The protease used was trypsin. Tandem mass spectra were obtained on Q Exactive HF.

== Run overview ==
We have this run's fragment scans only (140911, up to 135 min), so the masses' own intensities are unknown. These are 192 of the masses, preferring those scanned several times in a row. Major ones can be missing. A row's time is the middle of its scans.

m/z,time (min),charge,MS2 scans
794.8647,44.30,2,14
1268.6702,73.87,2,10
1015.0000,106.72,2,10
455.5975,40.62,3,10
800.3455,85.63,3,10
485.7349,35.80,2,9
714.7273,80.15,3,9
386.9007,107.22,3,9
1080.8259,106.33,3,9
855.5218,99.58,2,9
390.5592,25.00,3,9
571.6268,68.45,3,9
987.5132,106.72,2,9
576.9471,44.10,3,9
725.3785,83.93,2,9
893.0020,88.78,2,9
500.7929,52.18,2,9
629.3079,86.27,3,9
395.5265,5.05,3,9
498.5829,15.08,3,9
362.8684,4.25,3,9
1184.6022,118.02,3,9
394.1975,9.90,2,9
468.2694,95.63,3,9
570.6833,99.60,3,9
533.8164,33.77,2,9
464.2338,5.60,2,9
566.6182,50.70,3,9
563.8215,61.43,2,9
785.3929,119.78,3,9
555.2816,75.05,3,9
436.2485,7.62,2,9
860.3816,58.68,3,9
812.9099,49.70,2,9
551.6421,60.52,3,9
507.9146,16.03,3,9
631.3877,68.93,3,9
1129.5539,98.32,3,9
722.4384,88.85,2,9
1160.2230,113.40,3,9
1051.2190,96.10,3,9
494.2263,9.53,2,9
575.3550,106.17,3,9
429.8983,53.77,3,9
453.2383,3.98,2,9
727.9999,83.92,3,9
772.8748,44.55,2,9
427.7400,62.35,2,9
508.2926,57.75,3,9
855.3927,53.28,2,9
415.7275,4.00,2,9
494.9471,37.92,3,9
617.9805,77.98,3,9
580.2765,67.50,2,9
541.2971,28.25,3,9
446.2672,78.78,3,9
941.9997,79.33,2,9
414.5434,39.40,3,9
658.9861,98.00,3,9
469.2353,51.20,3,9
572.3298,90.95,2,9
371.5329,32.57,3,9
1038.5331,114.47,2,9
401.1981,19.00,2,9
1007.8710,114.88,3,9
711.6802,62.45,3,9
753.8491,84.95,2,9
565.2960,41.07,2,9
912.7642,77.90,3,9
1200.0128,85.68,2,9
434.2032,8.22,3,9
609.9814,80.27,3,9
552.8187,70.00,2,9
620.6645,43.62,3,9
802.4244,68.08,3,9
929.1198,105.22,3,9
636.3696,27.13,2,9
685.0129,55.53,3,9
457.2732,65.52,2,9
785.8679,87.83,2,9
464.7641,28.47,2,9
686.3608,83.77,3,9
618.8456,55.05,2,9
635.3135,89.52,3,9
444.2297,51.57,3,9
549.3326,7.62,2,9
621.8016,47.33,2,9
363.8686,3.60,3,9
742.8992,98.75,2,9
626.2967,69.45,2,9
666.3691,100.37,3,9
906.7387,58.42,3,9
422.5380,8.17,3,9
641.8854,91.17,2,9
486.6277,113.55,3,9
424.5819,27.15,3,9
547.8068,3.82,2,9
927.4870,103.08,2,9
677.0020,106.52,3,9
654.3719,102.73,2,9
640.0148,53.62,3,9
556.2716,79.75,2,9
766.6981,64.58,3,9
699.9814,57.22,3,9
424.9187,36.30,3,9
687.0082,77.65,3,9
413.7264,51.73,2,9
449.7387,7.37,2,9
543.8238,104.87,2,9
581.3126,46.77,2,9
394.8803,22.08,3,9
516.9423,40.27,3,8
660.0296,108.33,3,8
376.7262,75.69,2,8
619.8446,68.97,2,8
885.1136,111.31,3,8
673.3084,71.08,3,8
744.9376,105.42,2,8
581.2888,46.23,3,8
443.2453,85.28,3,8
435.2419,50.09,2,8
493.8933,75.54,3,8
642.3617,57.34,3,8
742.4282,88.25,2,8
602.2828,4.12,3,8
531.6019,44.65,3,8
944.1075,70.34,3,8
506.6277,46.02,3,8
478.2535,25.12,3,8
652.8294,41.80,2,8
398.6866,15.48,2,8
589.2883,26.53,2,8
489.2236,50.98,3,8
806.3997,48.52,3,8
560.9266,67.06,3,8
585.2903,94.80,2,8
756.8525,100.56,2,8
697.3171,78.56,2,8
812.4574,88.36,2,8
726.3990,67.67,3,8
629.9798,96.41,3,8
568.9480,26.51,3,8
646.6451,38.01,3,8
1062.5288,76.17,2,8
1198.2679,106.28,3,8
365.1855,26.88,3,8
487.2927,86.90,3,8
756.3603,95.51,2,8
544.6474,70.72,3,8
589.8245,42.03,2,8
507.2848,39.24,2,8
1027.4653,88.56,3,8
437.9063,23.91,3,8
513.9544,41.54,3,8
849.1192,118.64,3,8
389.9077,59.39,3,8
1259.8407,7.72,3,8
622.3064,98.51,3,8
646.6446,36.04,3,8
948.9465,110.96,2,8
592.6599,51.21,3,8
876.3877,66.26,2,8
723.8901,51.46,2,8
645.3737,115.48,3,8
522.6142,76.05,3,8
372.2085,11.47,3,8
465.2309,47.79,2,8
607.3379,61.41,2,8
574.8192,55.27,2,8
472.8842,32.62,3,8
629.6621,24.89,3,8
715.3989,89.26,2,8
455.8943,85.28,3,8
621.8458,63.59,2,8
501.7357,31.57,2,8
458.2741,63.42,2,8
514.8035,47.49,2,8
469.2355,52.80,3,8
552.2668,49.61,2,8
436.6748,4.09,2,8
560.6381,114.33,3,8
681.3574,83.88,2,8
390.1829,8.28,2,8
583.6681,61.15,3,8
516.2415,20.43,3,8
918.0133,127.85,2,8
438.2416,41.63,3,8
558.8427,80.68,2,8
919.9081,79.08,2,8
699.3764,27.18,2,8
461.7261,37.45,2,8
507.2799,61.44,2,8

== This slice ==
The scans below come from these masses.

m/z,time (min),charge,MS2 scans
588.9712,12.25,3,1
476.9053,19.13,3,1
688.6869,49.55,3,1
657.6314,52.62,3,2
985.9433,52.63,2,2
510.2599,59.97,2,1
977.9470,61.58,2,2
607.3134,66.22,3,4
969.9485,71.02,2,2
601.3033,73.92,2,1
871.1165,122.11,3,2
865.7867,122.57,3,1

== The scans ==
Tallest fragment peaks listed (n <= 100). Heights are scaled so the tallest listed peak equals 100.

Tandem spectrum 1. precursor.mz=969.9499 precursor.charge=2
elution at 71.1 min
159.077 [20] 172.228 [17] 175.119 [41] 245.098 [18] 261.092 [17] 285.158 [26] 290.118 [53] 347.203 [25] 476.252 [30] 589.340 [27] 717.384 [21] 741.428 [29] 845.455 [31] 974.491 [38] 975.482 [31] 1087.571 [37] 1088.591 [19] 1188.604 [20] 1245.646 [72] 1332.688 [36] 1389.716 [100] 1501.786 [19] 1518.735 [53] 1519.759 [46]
Explained peaks: y1 +R at 175.119; y3 +AT at 347.203; y4 +E at 476.252; y5 +L at 589.340; y6 +Q at 717.384; y7 +Q at 845.455; y8 +E at 974.491; y9 +L at 1087.571; y10 +T at 1188.604; y11 +G at 1245.646; y12 +S at 1332.688; y13 +G at 1389.716; y14 +E at 1518.735; b2 +SA at 159.077; b3 +M at 290.118; int(ME) at 261.092
Shortlist:
1. SAMMEGSGTLEQQLEATR [99%]

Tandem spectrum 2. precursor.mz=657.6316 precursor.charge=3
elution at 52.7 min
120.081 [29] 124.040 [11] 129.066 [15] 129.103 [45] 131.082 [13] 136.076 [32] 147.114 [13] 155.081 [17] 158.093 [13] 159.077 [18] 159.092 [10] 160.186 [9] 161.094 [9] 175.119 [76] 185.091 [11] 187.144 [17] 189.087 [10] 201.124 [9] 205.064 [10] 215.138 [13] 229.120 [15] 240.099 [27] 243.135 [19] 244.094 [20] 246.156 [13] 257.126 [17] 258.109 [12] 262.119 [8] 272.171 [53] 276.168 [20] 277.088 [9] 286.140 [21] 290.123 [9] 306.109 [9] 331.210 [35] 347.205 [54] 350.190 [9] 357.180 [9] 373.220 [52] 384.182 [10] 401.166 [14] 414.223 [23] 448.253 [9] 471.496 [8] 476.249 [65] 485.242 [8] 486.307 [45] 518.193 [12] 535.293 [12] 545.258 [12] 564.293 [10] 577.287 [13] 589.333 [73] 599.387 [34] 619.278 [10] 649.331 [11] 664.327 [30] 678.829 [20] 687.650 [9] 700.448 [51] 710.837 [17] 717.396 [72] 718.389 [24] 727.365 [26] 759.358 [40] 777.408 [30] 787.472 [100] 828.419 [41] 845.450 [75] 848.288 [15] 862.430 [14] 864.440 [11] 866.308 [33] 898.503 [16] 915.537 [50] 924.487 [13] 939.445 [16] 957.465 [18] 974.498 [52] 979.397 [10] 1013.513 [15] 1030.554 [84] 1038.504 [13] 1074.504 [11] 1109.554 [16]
Relative to scan 1, this peptide measures about 31.99 Da heavier. Recurring here: scan 1's b2, y1, y3, y4, y5, y6, y7 and y8.
Explained peaks: y1 +R at 175.119; y2 +T at 276.168; y3 +A at 347.205; y4 +E at 476.249; y5 +L at 589.333; y6 +Q at 717.396; y7 +Q at 845.450; y8 +E at 974.498; b2 +SA at 159.077; b3 +M(+15.99) at 306.109; y1-NH3 at 158.093; y6-H2O 2+ at 350.190; y7-NH3 at 828.419; y7-H2O 2+ at 414.223; y8-NH3 at 957.465; y9-H2O 2+ at 535.293; b5-CH4SO at 518.193; b9-H2O at 866.308; b10-H2O at 979.397; a2 at 131.082
Shortlist:
1. SAM(+15.99)M(+15.99)EGSGTLEQQLEATR [99%]

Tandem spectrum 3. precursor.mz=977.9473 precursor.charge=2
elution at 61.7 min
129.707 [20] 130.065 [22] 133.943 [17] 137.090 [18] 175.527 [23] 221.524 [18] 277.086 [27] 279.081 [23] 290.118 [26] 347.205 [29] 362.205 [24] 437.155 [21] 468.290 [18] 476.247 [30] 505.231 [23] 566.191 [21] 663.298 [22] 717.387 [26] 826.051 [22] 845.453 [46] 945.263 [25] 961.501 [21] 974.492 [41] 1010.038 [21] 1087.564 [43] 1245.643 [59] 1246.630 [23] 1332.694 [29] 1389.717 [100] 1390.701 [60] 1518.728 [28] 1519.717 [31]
Relative to scan 2, the neutral mass is about 15.99 Da lighter. Shared peaks include that scan's y3, y4, y6, y7 and y8. Shifted by that mass: scan 2's b3 to 290.118.
Explained peaks: y3 +ATR at 347.205; y4 +E at 476.247; y6 +QL at 717.387; y7 +Q at 845.453; y8 +E at 974.492; y9 +L at 1087.564; y11 +GT at 1245.643; y12 +S at 1332.694; y13 +G at 1389.717; y14 +E at 1518.728; b3 +SAM at 290.118; b4 +M(+15.99) at 437.155; b5 +E at 566.191; int(M(+15.99)E) at 277.086
Shortlist:
1. SAMM(+15.99)EGSGTLEQQLEATR [95%]

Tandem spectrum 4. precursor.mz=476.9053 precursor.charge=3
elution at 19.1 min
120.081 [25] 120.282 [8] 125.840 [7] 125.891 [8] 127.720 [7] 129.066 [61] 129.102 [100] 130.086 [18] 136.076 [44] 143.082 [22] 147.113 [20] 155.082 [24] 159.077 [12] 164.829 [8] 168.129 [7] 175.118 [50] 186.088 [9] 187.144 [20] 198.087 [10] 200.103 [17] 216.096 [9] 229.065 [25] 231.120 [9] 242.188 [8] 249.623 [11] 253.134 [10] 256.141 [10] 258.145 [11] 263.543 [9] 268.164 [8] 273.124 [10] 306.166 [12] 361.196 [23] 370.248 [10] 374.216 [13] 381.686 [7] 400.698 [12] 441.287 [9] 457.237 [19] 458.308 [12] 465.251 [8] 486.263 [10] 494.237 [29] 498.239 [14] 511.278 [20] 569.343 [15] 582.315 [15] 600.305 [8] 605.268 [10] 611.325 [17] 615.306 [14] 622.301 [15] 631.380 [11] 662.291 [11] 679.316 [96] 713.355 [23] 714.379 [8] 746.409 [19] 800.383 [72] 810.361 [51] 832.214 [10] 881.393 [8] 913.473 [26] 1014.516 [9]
Explained peaks: y1 +R at 175.118; y4 +AGA at 374.216; y5 +H at 511.278; y5 2+ at 256.141; y6 +A at 582.315; y7 +M at 713.355; y8 +S at 800.383; y8 2+ at 400.698; y9 +L at 913.473; y9 2+ at 457.237; y10 +T at 1014.516; y13 2+ +GSA at 615.306; b2 +AG at 129.066; b3 +A at 200.103; b7-H2O at 498.239; b8-H2O at 611.325; int(GAG) at 186.088; int(AGS-H2O) at 198.087; int(AGS) at 216.096
Shortlist:
1. AGAGSATLSMAHAGAR [75%]
2. another sequence or form [25%]

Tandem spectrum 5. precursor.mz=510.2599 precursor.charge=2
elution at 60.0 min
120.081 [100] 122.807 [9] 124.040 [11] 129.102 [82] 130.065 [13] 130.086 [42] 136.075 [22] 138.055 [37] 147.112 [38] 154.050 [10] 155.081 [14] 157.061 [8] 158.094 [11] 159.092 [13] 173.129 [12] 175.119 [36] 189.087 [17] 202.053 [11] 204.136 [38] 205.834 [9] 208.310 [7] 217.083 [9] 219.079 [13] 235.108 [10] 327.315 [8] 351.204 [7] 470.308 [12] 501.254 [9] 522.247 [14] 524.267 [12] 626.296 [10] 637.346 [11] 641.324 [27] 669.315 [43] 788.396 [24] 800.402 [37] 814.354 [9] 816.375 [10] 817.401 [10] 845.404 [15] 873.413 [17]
Explained peaks: y1 +K at 147.112; y2 +G at 204.136; y3 +F at 351.204; b2 +M(+15.99)A at 219.079; b4 +FR at 522.247; b5 +F at 669.315; b6 +F at 816.375; b7 +G at 873.413; y1-H2O at 129.102; y1-NH3 at 130.086; y5-NH3 at 637.346; b2-CH4SO at 155.081; a5 at 641.324; a7 at 845.404; precursor-H2O 2+ at 501.254; F immonium at 120.081
Shortlist:
1. M(+15.99)AFRFFGK [80%]
2. another sequence or form [20%]

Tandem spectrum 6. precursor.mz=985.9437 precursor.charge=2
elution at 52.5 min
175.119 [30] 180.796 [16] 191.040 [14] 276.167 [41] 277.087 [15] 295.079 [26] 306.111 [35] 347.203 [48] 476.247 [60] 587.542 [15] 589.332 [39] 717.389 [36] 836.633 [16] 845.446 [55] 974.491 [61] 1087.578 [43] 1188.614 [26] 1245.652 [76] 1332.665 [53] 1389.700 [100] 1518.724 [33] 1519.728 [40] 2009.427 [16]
The same neutral mass as scan 2, at another charge and at about the same time. Shared peaks include that scan's y1, y2, y3, y4, y5, y6, y7 and y8.
Explained peaks: y1 +R at 175.119; y2 +T at 276.167; y3 +A at 347.203; y4 +E at 476.247; y5 +L at 589.332; y6 +Q at 717.389; y7 +Q at 845.446; y8 +E at 974.491; y9 +L at 1087.578; y10 +T at 1188.614; y11 +G at 1245.652; y12 +S at 1332.665; y13 +G at 1389.700; b3 +SAM(+15.99) at 306.111; int(M(+15.99)E) at 277.087; int(M(+15.99)M(+15.99)) at 295.079
Shortlist:
1. SAM(+15.99)M(+15.99)EGSGTLEQQLEATR [99%]

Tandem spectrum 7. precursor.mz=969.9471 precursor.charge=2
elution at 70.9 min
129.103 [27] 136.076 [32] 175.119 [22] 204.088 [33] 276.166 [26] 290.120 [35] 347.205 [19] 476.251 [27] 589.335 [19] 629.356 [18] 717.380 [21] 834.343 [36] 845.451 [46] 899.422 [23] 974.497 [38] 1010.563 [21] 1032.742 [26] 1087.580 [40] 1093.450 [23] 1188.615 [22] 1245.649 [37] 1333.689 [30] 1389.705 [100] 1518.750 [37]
The same precursor as scan 1 and at about the same time. The peaks in common include that scan's y6, y7, y8, y9, y10, y11, y13 and y14.
Explained peaks: y1 +R at 175.119; y2 +T at 276.166; y3 +A at 347.205; y4 +E at 476.251; y5 +L at 589.335; y6 +Q at 717.380; y7 +Q at 845.451; y8 +E at 974.497; y9 +L at 1087.580; y10 +T at 1188.615; y11 +G at 1245.649; y13 +GS at 1389.705; y14 +E at 1518.750; b3 +SAM at 290.120
Shortlist:
1. SAMMEGSGTLEQQLEATR [99%]

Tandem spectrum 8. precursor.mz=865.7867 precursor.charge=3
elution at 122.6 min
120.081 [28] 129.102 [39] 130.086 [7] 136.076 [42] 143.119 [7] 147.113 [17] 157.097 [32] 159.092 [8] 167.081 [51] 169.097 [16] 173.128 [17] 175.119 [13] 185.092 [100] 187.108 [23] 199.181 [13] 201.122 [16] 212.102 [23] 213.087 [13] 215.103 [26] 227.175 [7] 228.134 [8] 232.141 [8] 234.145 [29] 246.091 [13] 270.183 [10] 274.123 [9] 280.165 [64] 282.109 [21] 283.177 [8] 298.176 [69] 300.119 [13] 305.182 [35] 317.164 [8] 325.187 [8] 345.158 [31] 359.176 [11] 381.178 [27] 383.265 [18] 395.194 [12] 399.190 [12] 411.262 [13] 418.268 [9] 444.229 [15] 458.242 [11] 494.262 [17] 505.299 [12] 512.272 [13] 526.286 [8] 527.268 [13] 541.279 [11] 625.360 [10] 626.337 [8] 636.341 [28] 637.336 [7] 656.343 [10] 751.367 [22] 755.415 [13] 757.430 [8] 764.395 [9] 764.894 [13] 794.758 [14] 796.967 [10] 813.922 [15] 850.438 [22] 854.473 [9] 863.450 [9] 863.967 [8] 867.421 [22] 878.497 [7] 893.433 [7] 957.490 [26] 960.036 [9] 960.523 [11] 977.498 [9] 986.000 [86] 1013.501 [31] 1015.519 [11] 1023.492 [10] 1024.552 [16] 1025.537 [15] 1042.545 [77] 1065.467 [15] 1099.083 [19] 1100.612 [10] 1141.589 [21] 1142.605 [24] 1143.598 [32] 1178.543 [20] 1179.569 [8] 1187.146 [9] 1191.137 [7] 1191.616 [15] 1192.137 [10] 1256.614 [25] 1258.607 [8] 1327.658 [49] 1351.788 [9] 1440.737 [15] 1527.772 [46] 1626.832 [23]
Explained peaks: no ion series assigned
Shortlist: no reliable match

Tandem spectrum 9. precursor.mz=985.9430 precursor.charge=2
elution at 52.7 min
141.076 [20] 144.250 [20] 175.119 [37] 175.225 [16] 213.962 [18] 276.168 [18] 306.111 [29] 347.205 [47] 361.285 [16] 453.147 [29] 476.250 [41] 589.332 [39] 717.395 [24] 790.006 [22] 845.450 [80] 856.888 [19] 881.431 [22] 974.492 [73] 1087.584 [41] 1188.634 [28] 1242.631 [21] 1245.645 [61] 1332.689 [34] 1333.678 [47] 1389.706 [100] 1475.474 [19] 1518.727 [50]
The same precursor as scan 6 and at about the same time. The peaks in common include that scan's y6, y7, y8, y9, y10, y11, y12 and y13.
Explained peaks: y1 +R at 175.119; y2 +T at 276.168; y3 +A at 347.205; y4 +E at 476.250; y5 +L at 589.332; y6 +Q at 717.395; y7 +Q at 845.450; y8 +E at 974.492; y9 +L at 1087.584; y10 +T at 1188.634; y11 +G at 1245.645; y12 +S at 1332.689; y13 +G at 1389.706; y14 +E at 1518.727; b3 +SAM(+15.99) at 306.111; b4 +M(+15.99) at 453.147
Shortlist:
1. SAM(+15.99)M(+15.99)EGSGTLEQQLEATR [99%]

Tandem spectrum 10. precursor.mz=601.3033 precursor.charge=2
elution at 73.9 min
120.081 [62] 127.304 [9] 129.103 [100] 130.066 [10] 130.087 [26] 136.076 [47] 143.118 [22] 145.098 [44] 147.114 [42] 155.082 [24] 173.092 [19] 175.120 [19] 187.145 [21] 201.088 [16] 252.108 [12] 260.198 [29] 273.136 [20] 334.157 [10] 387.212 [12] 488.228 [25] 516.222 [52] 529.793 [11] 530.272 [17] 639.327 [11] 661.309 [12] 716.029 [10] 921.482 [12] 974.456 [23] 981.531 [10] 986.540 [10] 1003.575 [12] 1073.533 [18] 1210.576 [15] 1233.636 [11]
Explained peaks: no ion series assigned
Shortlist: unassigned

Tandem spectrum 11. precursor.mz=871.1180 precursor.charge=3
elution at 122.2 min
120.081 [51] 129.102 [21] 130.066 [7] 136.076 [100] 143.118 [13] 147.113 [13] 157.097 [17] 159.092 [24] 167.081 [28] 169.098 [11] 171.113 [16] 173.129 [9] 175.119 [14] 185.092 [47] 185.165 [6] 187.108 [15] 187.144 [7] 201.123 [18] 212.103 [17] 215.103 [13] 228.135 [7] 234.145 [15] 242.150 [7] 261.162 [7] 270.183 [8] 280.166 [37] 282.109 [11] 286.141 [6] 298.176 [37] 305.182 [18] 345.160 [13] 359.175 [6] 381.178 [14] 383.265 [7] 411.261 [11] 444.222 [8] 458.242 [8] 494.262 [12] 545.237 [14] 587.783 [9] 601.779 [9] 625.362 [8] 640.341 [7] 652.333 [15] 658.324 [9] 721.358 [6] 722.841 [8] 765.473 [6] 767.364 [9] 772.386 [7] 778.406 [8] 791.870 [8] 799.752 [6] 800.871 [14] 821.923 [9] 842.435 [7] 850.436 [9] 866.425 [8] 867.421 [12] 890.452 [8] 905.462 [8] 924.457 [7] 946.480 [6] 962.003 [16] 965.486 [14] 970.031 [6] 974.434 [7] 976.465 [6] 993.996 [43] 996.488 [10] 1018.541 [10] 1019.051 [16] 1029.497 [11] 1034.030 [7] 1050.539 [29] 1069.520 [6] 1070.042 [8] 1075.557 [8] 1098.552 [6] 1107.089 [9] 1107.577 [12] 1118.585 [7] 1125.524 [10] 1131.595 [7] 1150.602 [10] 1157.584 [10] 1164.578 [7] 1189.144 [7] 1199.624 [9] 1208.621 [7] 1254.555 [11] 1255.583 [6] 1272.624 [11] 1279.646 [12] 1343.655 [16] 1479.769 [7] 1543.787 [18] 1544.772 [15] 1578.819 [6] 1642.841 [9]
Explained peaks: no ion series assigned
Shortlist: unknown

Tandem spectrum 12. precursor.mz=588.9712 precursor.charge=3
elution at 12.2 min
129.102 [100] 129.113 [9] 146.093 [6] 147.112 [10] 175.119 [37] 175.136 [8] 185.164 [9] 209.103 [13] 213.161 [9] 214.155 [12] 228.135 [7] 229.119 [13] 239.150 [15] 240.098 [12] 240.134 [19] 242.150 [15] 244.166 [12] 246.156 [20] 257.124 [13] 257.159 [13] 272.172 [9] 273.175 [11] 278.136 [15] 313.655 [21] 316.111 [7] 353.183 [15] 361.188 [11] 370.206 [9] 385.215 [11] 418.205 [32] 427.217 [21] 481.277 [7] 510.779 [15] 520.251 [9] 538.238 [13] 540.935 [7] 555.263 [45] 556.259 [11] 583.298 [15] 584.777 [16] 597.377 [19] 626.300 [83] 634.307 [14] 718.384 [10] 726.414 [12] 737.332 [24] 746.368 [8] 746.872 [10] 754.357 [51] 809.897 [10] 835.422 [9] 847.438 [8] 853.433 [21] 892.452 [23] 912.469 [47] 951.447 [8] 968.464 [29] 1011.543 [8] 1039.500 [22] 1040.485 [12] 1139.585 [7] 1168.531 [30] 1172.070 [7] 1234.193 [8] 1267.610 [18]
Explained peaks: y1 +R at 175.119; y3 +QD at 418.205; y4 +H at 555.263; y4 2+ at 278.136; y5 +A at 626.300; y5 2+ at 313.655; y6 +Q at 754.357; y7 +V at 853.433; y7 2+ at 427.217; y8 +D at 968.464; y9 +A at 1039.500; y9 2+ at 520.251; y10 +E at 1168.531; y10 2+ at 584.777; y11 +V at 1267.610; y11 2+ at 634.307; b2 +KQ at 257.159; b3 +Q at 385.215; b5 +LV at 597.377; b6 +E at 726.414; b8 +AD at 912.469; b9 +V at 1011.543; b10 +Q at 1139.585; y4-NH3 at 538.238; y6-NH3 at 737.332; y7-H2O at 835.422; y8-NH3 at 951.447; y13-NH3 2+ at 746.368; y14-H2O 2+ at 809.897; b2-H2O at 239.150; b2-NH3 at 240.134; b4-NH3 at 481.277; precursor-NH3 3+ at 583.298; int(LV-CO) at 185.164; int(AH) at 209.103; int(LV) at 213.161; int(QL-CO) at 214.155; int(VQ) at 228.135; int(VE) at 229.119; int(QL) at 242.150; int(QQ) at 257.124; int(QQL) at 370.206; R immonium at 129.113; y13-NH3 2+ isotope at 746.872
Shortlist:
1. KQQLVEADVQAHQDR [99%]

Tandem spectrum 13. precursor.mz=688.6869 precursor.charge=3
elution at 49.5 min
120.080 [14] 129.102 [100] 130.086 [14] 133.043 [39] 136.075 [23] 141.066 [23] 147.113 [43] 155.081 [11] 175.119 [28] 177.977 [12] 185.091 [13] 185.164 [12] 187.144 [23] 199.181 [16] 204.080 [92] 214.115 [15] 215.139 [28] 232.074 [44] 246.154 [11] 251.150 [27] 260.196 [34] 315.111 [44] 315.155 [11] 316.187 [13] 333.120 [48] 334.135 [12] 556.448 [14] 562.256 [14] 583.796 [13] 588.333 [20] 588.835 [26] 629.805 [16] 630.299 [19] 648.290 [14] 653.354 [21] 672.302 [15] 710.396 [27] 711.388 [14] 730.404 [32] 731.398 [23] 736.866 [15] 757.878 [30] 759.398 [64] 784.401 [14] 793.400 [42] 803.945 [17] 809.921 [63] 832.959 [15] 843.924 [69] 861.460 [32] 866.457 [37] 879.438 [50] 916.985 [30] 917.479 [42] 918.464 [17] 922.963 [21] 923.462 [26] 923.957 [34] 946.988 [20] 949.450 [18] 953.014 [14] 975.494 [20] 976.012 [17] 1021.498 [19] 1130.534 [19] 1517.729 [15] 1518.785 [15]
Explained peaks: y1 +K at 147.113; y2 +L at 260.196; y9 2+ at 588.835; y10 2+ +E at 653.354; y12 2+ +PD at 759.398; y13 2+ +T at 809.921; y14 2+ +I at 866.457; y15 2+ +T at 916.985; b2 +C(+57.02)A at 232.074; b3 +T at 333.120; y1-H2O at 129.102; y1-NH3 at 130.086; b3-H2O at 315.111; a1 at 133.043; a2 at 204.080; int(TIT) at 316.187; F immonium at 120.080; y15 2+ isotope at 917.479
Shortlist:
1. C(+57.02)ATITPDEQRVEEFKLK [99%]

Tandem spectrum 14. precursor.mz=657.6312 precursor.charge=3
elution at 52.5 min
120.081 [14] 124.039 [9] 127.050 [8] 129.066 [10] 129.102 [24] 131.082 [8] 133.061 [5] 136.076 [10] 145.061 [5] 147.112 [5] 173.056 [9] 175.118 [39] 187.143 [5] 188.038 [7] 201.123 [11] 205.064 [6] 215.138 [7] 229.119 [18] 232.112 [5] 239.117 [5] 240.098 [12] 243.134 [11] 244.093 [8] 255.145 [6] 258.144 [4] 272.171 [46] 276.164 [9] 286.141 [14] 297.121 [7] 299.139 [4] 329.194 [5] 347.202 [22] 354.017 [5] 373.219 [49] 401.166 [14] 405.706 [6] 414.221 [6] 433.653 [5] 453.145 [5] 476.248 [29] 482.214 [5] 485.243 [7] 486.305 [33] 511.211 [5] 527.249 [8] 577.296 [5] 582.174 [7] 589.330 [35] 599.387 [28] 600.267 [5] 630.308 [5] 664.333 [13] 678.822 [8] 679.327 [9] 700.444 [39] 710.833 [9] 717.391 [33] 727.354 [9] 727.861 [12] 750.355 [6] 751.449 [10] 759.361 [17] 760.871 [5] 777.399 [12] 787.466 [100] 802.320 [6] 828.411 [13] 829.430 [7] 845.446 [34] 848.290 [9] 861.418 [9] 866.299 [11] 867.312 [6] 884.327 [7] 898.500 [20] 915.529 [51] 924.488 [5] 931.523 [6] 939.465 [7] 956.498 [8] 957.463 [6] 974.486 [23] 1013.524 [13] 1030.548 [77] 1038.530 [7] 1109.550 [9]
The same neutral mass as scan 9, in a different charge state and at about the same time. Recurring here: that scan's y1, y2, y3, y4, y5, y6, y7 and y8.
Explained peaks: y1 +R at 175.118; y2 +T at 276.164; y3 +A at 347.202; y4 +E at 476.248; y5 +L at 589.330; y6 +Q at 717.391; y7 +Q at 845.446; y8 +E at 974.486; b4 at 453.145; y3-H2O at 329.194; y7-NH3 at 828.411; y7-H2O 2+ at 414.221; y8-NH3 at 957.463; b9-H2O at 866.299; a2 at 131.082
Shortlist:
1. SAM(+15.99)M(+15.99)EGSGTLEQQLEATR [99%]

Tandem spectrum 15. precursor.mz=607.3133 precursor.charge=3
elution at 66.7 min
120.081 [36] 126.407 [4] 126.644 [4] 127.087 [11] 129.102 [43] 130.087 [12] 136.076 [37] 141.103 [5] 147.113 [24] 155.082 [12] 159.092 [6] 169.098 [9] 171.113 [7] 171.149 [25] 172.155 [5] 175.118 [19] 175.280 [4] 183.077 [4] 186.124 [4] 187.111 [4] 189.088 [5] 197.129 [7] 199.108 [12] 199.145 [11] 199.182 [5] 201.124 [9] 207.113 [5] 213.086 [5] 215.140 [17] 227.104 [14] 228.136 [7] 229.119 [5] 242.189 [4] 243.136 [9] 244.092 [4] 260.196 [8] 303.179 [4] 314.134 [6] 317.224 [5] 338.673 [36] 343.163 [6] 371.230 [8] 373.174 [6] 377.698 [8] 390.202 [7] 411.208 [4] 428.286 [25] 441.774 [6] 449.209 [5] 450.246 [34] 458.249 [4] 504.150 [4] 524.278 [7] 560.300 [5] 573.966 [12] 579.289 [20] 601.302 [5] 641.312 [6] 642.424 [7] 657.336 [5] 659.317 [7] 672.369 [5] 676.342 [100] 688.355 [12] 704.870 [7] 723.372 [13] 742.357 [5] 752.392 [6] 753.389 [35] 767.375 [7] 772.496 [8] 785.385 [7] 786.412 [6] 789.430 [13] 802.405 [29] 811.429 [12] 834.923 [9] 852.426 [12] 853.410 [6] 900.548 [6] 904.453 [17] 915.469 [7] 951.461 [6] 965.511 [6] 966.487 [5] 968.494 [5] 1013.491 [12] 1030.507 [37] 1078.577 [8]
Explained peaks: y1 +K at 147.113; y3 +NE at 390.202; y5 +GL at 560.300; y6 +Y at 723.372; y7 +E at 852.426; y8 +L at 965.511; y9 +L at 1078.577; y11 2+ +HK at 672.369; y13 2+ +DY at 811.429; b2 +TP at 199.108; b3 +D at 314.134; b6 +YHK at 742.357; b11 2+ at 659.317; y1-H2O at 129.102; y1-NH3 at 130.087; y3-NH3 at 373.174; y4-H2O 2+ at 243.136; y13-H2O 2+ at 802.405; a2 at 171.113; precursor-H2O 3+ at 601.302; Y immonium at 136.076
Shortlist:
1. TPDYHKLLEYGLNEK [99%]

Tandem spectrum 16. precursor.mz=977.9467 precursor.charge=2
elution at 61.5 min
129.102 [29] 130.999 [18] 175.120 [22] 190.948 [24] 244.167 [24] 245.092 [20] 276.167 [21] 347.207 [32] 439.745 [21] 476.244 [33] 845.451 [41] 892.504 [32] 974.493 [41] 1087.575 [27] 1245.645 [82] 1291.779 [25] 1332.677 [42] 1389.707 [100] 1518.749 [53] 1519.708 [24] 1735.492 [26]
Same precursor as scan 3 and at about the same time. Shared peaks include scan 3's y4, y7, y8, y9, y11, y12, y13 and y14.
Explained peaks: y1 +R at 175.120; y2 +T at 276.167; y3 +A at 347.207; y4 +E at 476.244; y7 +QQL at 845.451; y8 +E at 974.493; y9 +L at 1087.575; y11 +GT at 1245.645; y12 +S at 1332.677; y13 +G at 1389.707; y14 +E at 1518.749
Shortlist:
1. SAMM(+15.99)EGSGTLEQQLEATR [70%]
2. SAM(+15.99)MEGSGTLEQQLEATR [25%]
These differ only in where the modification sits.

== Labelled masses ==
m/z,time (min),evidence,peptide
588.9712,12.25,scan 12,KQQLVEADVQAHQDR
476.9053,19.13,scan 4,AGAGSATLSMAHAGAR (uncertain)
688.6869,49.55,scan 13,C(+57.02)ATITPDEQRVEEFKLK
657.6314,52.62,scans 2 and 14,SAM(+15.99)M(+15.99)EGSGTLEQQLEATR
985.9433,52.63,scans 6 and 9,SAM(+15.99)M(+15.99)EGSGTLEQQLEATR
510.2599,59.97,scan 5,M(+15.99)AFRFFGK (uncertain)
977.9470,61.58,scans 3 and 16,SAMM(+15.99)EGSGTLEQQLEATR
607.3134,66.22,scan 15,TPDYHKLLEYGLNEK
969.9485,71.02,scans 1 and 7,SAMMEGSGTLEQQLEATR
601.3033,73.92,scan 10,unknown
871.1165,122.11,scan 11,unknown
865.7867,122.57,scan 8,unknown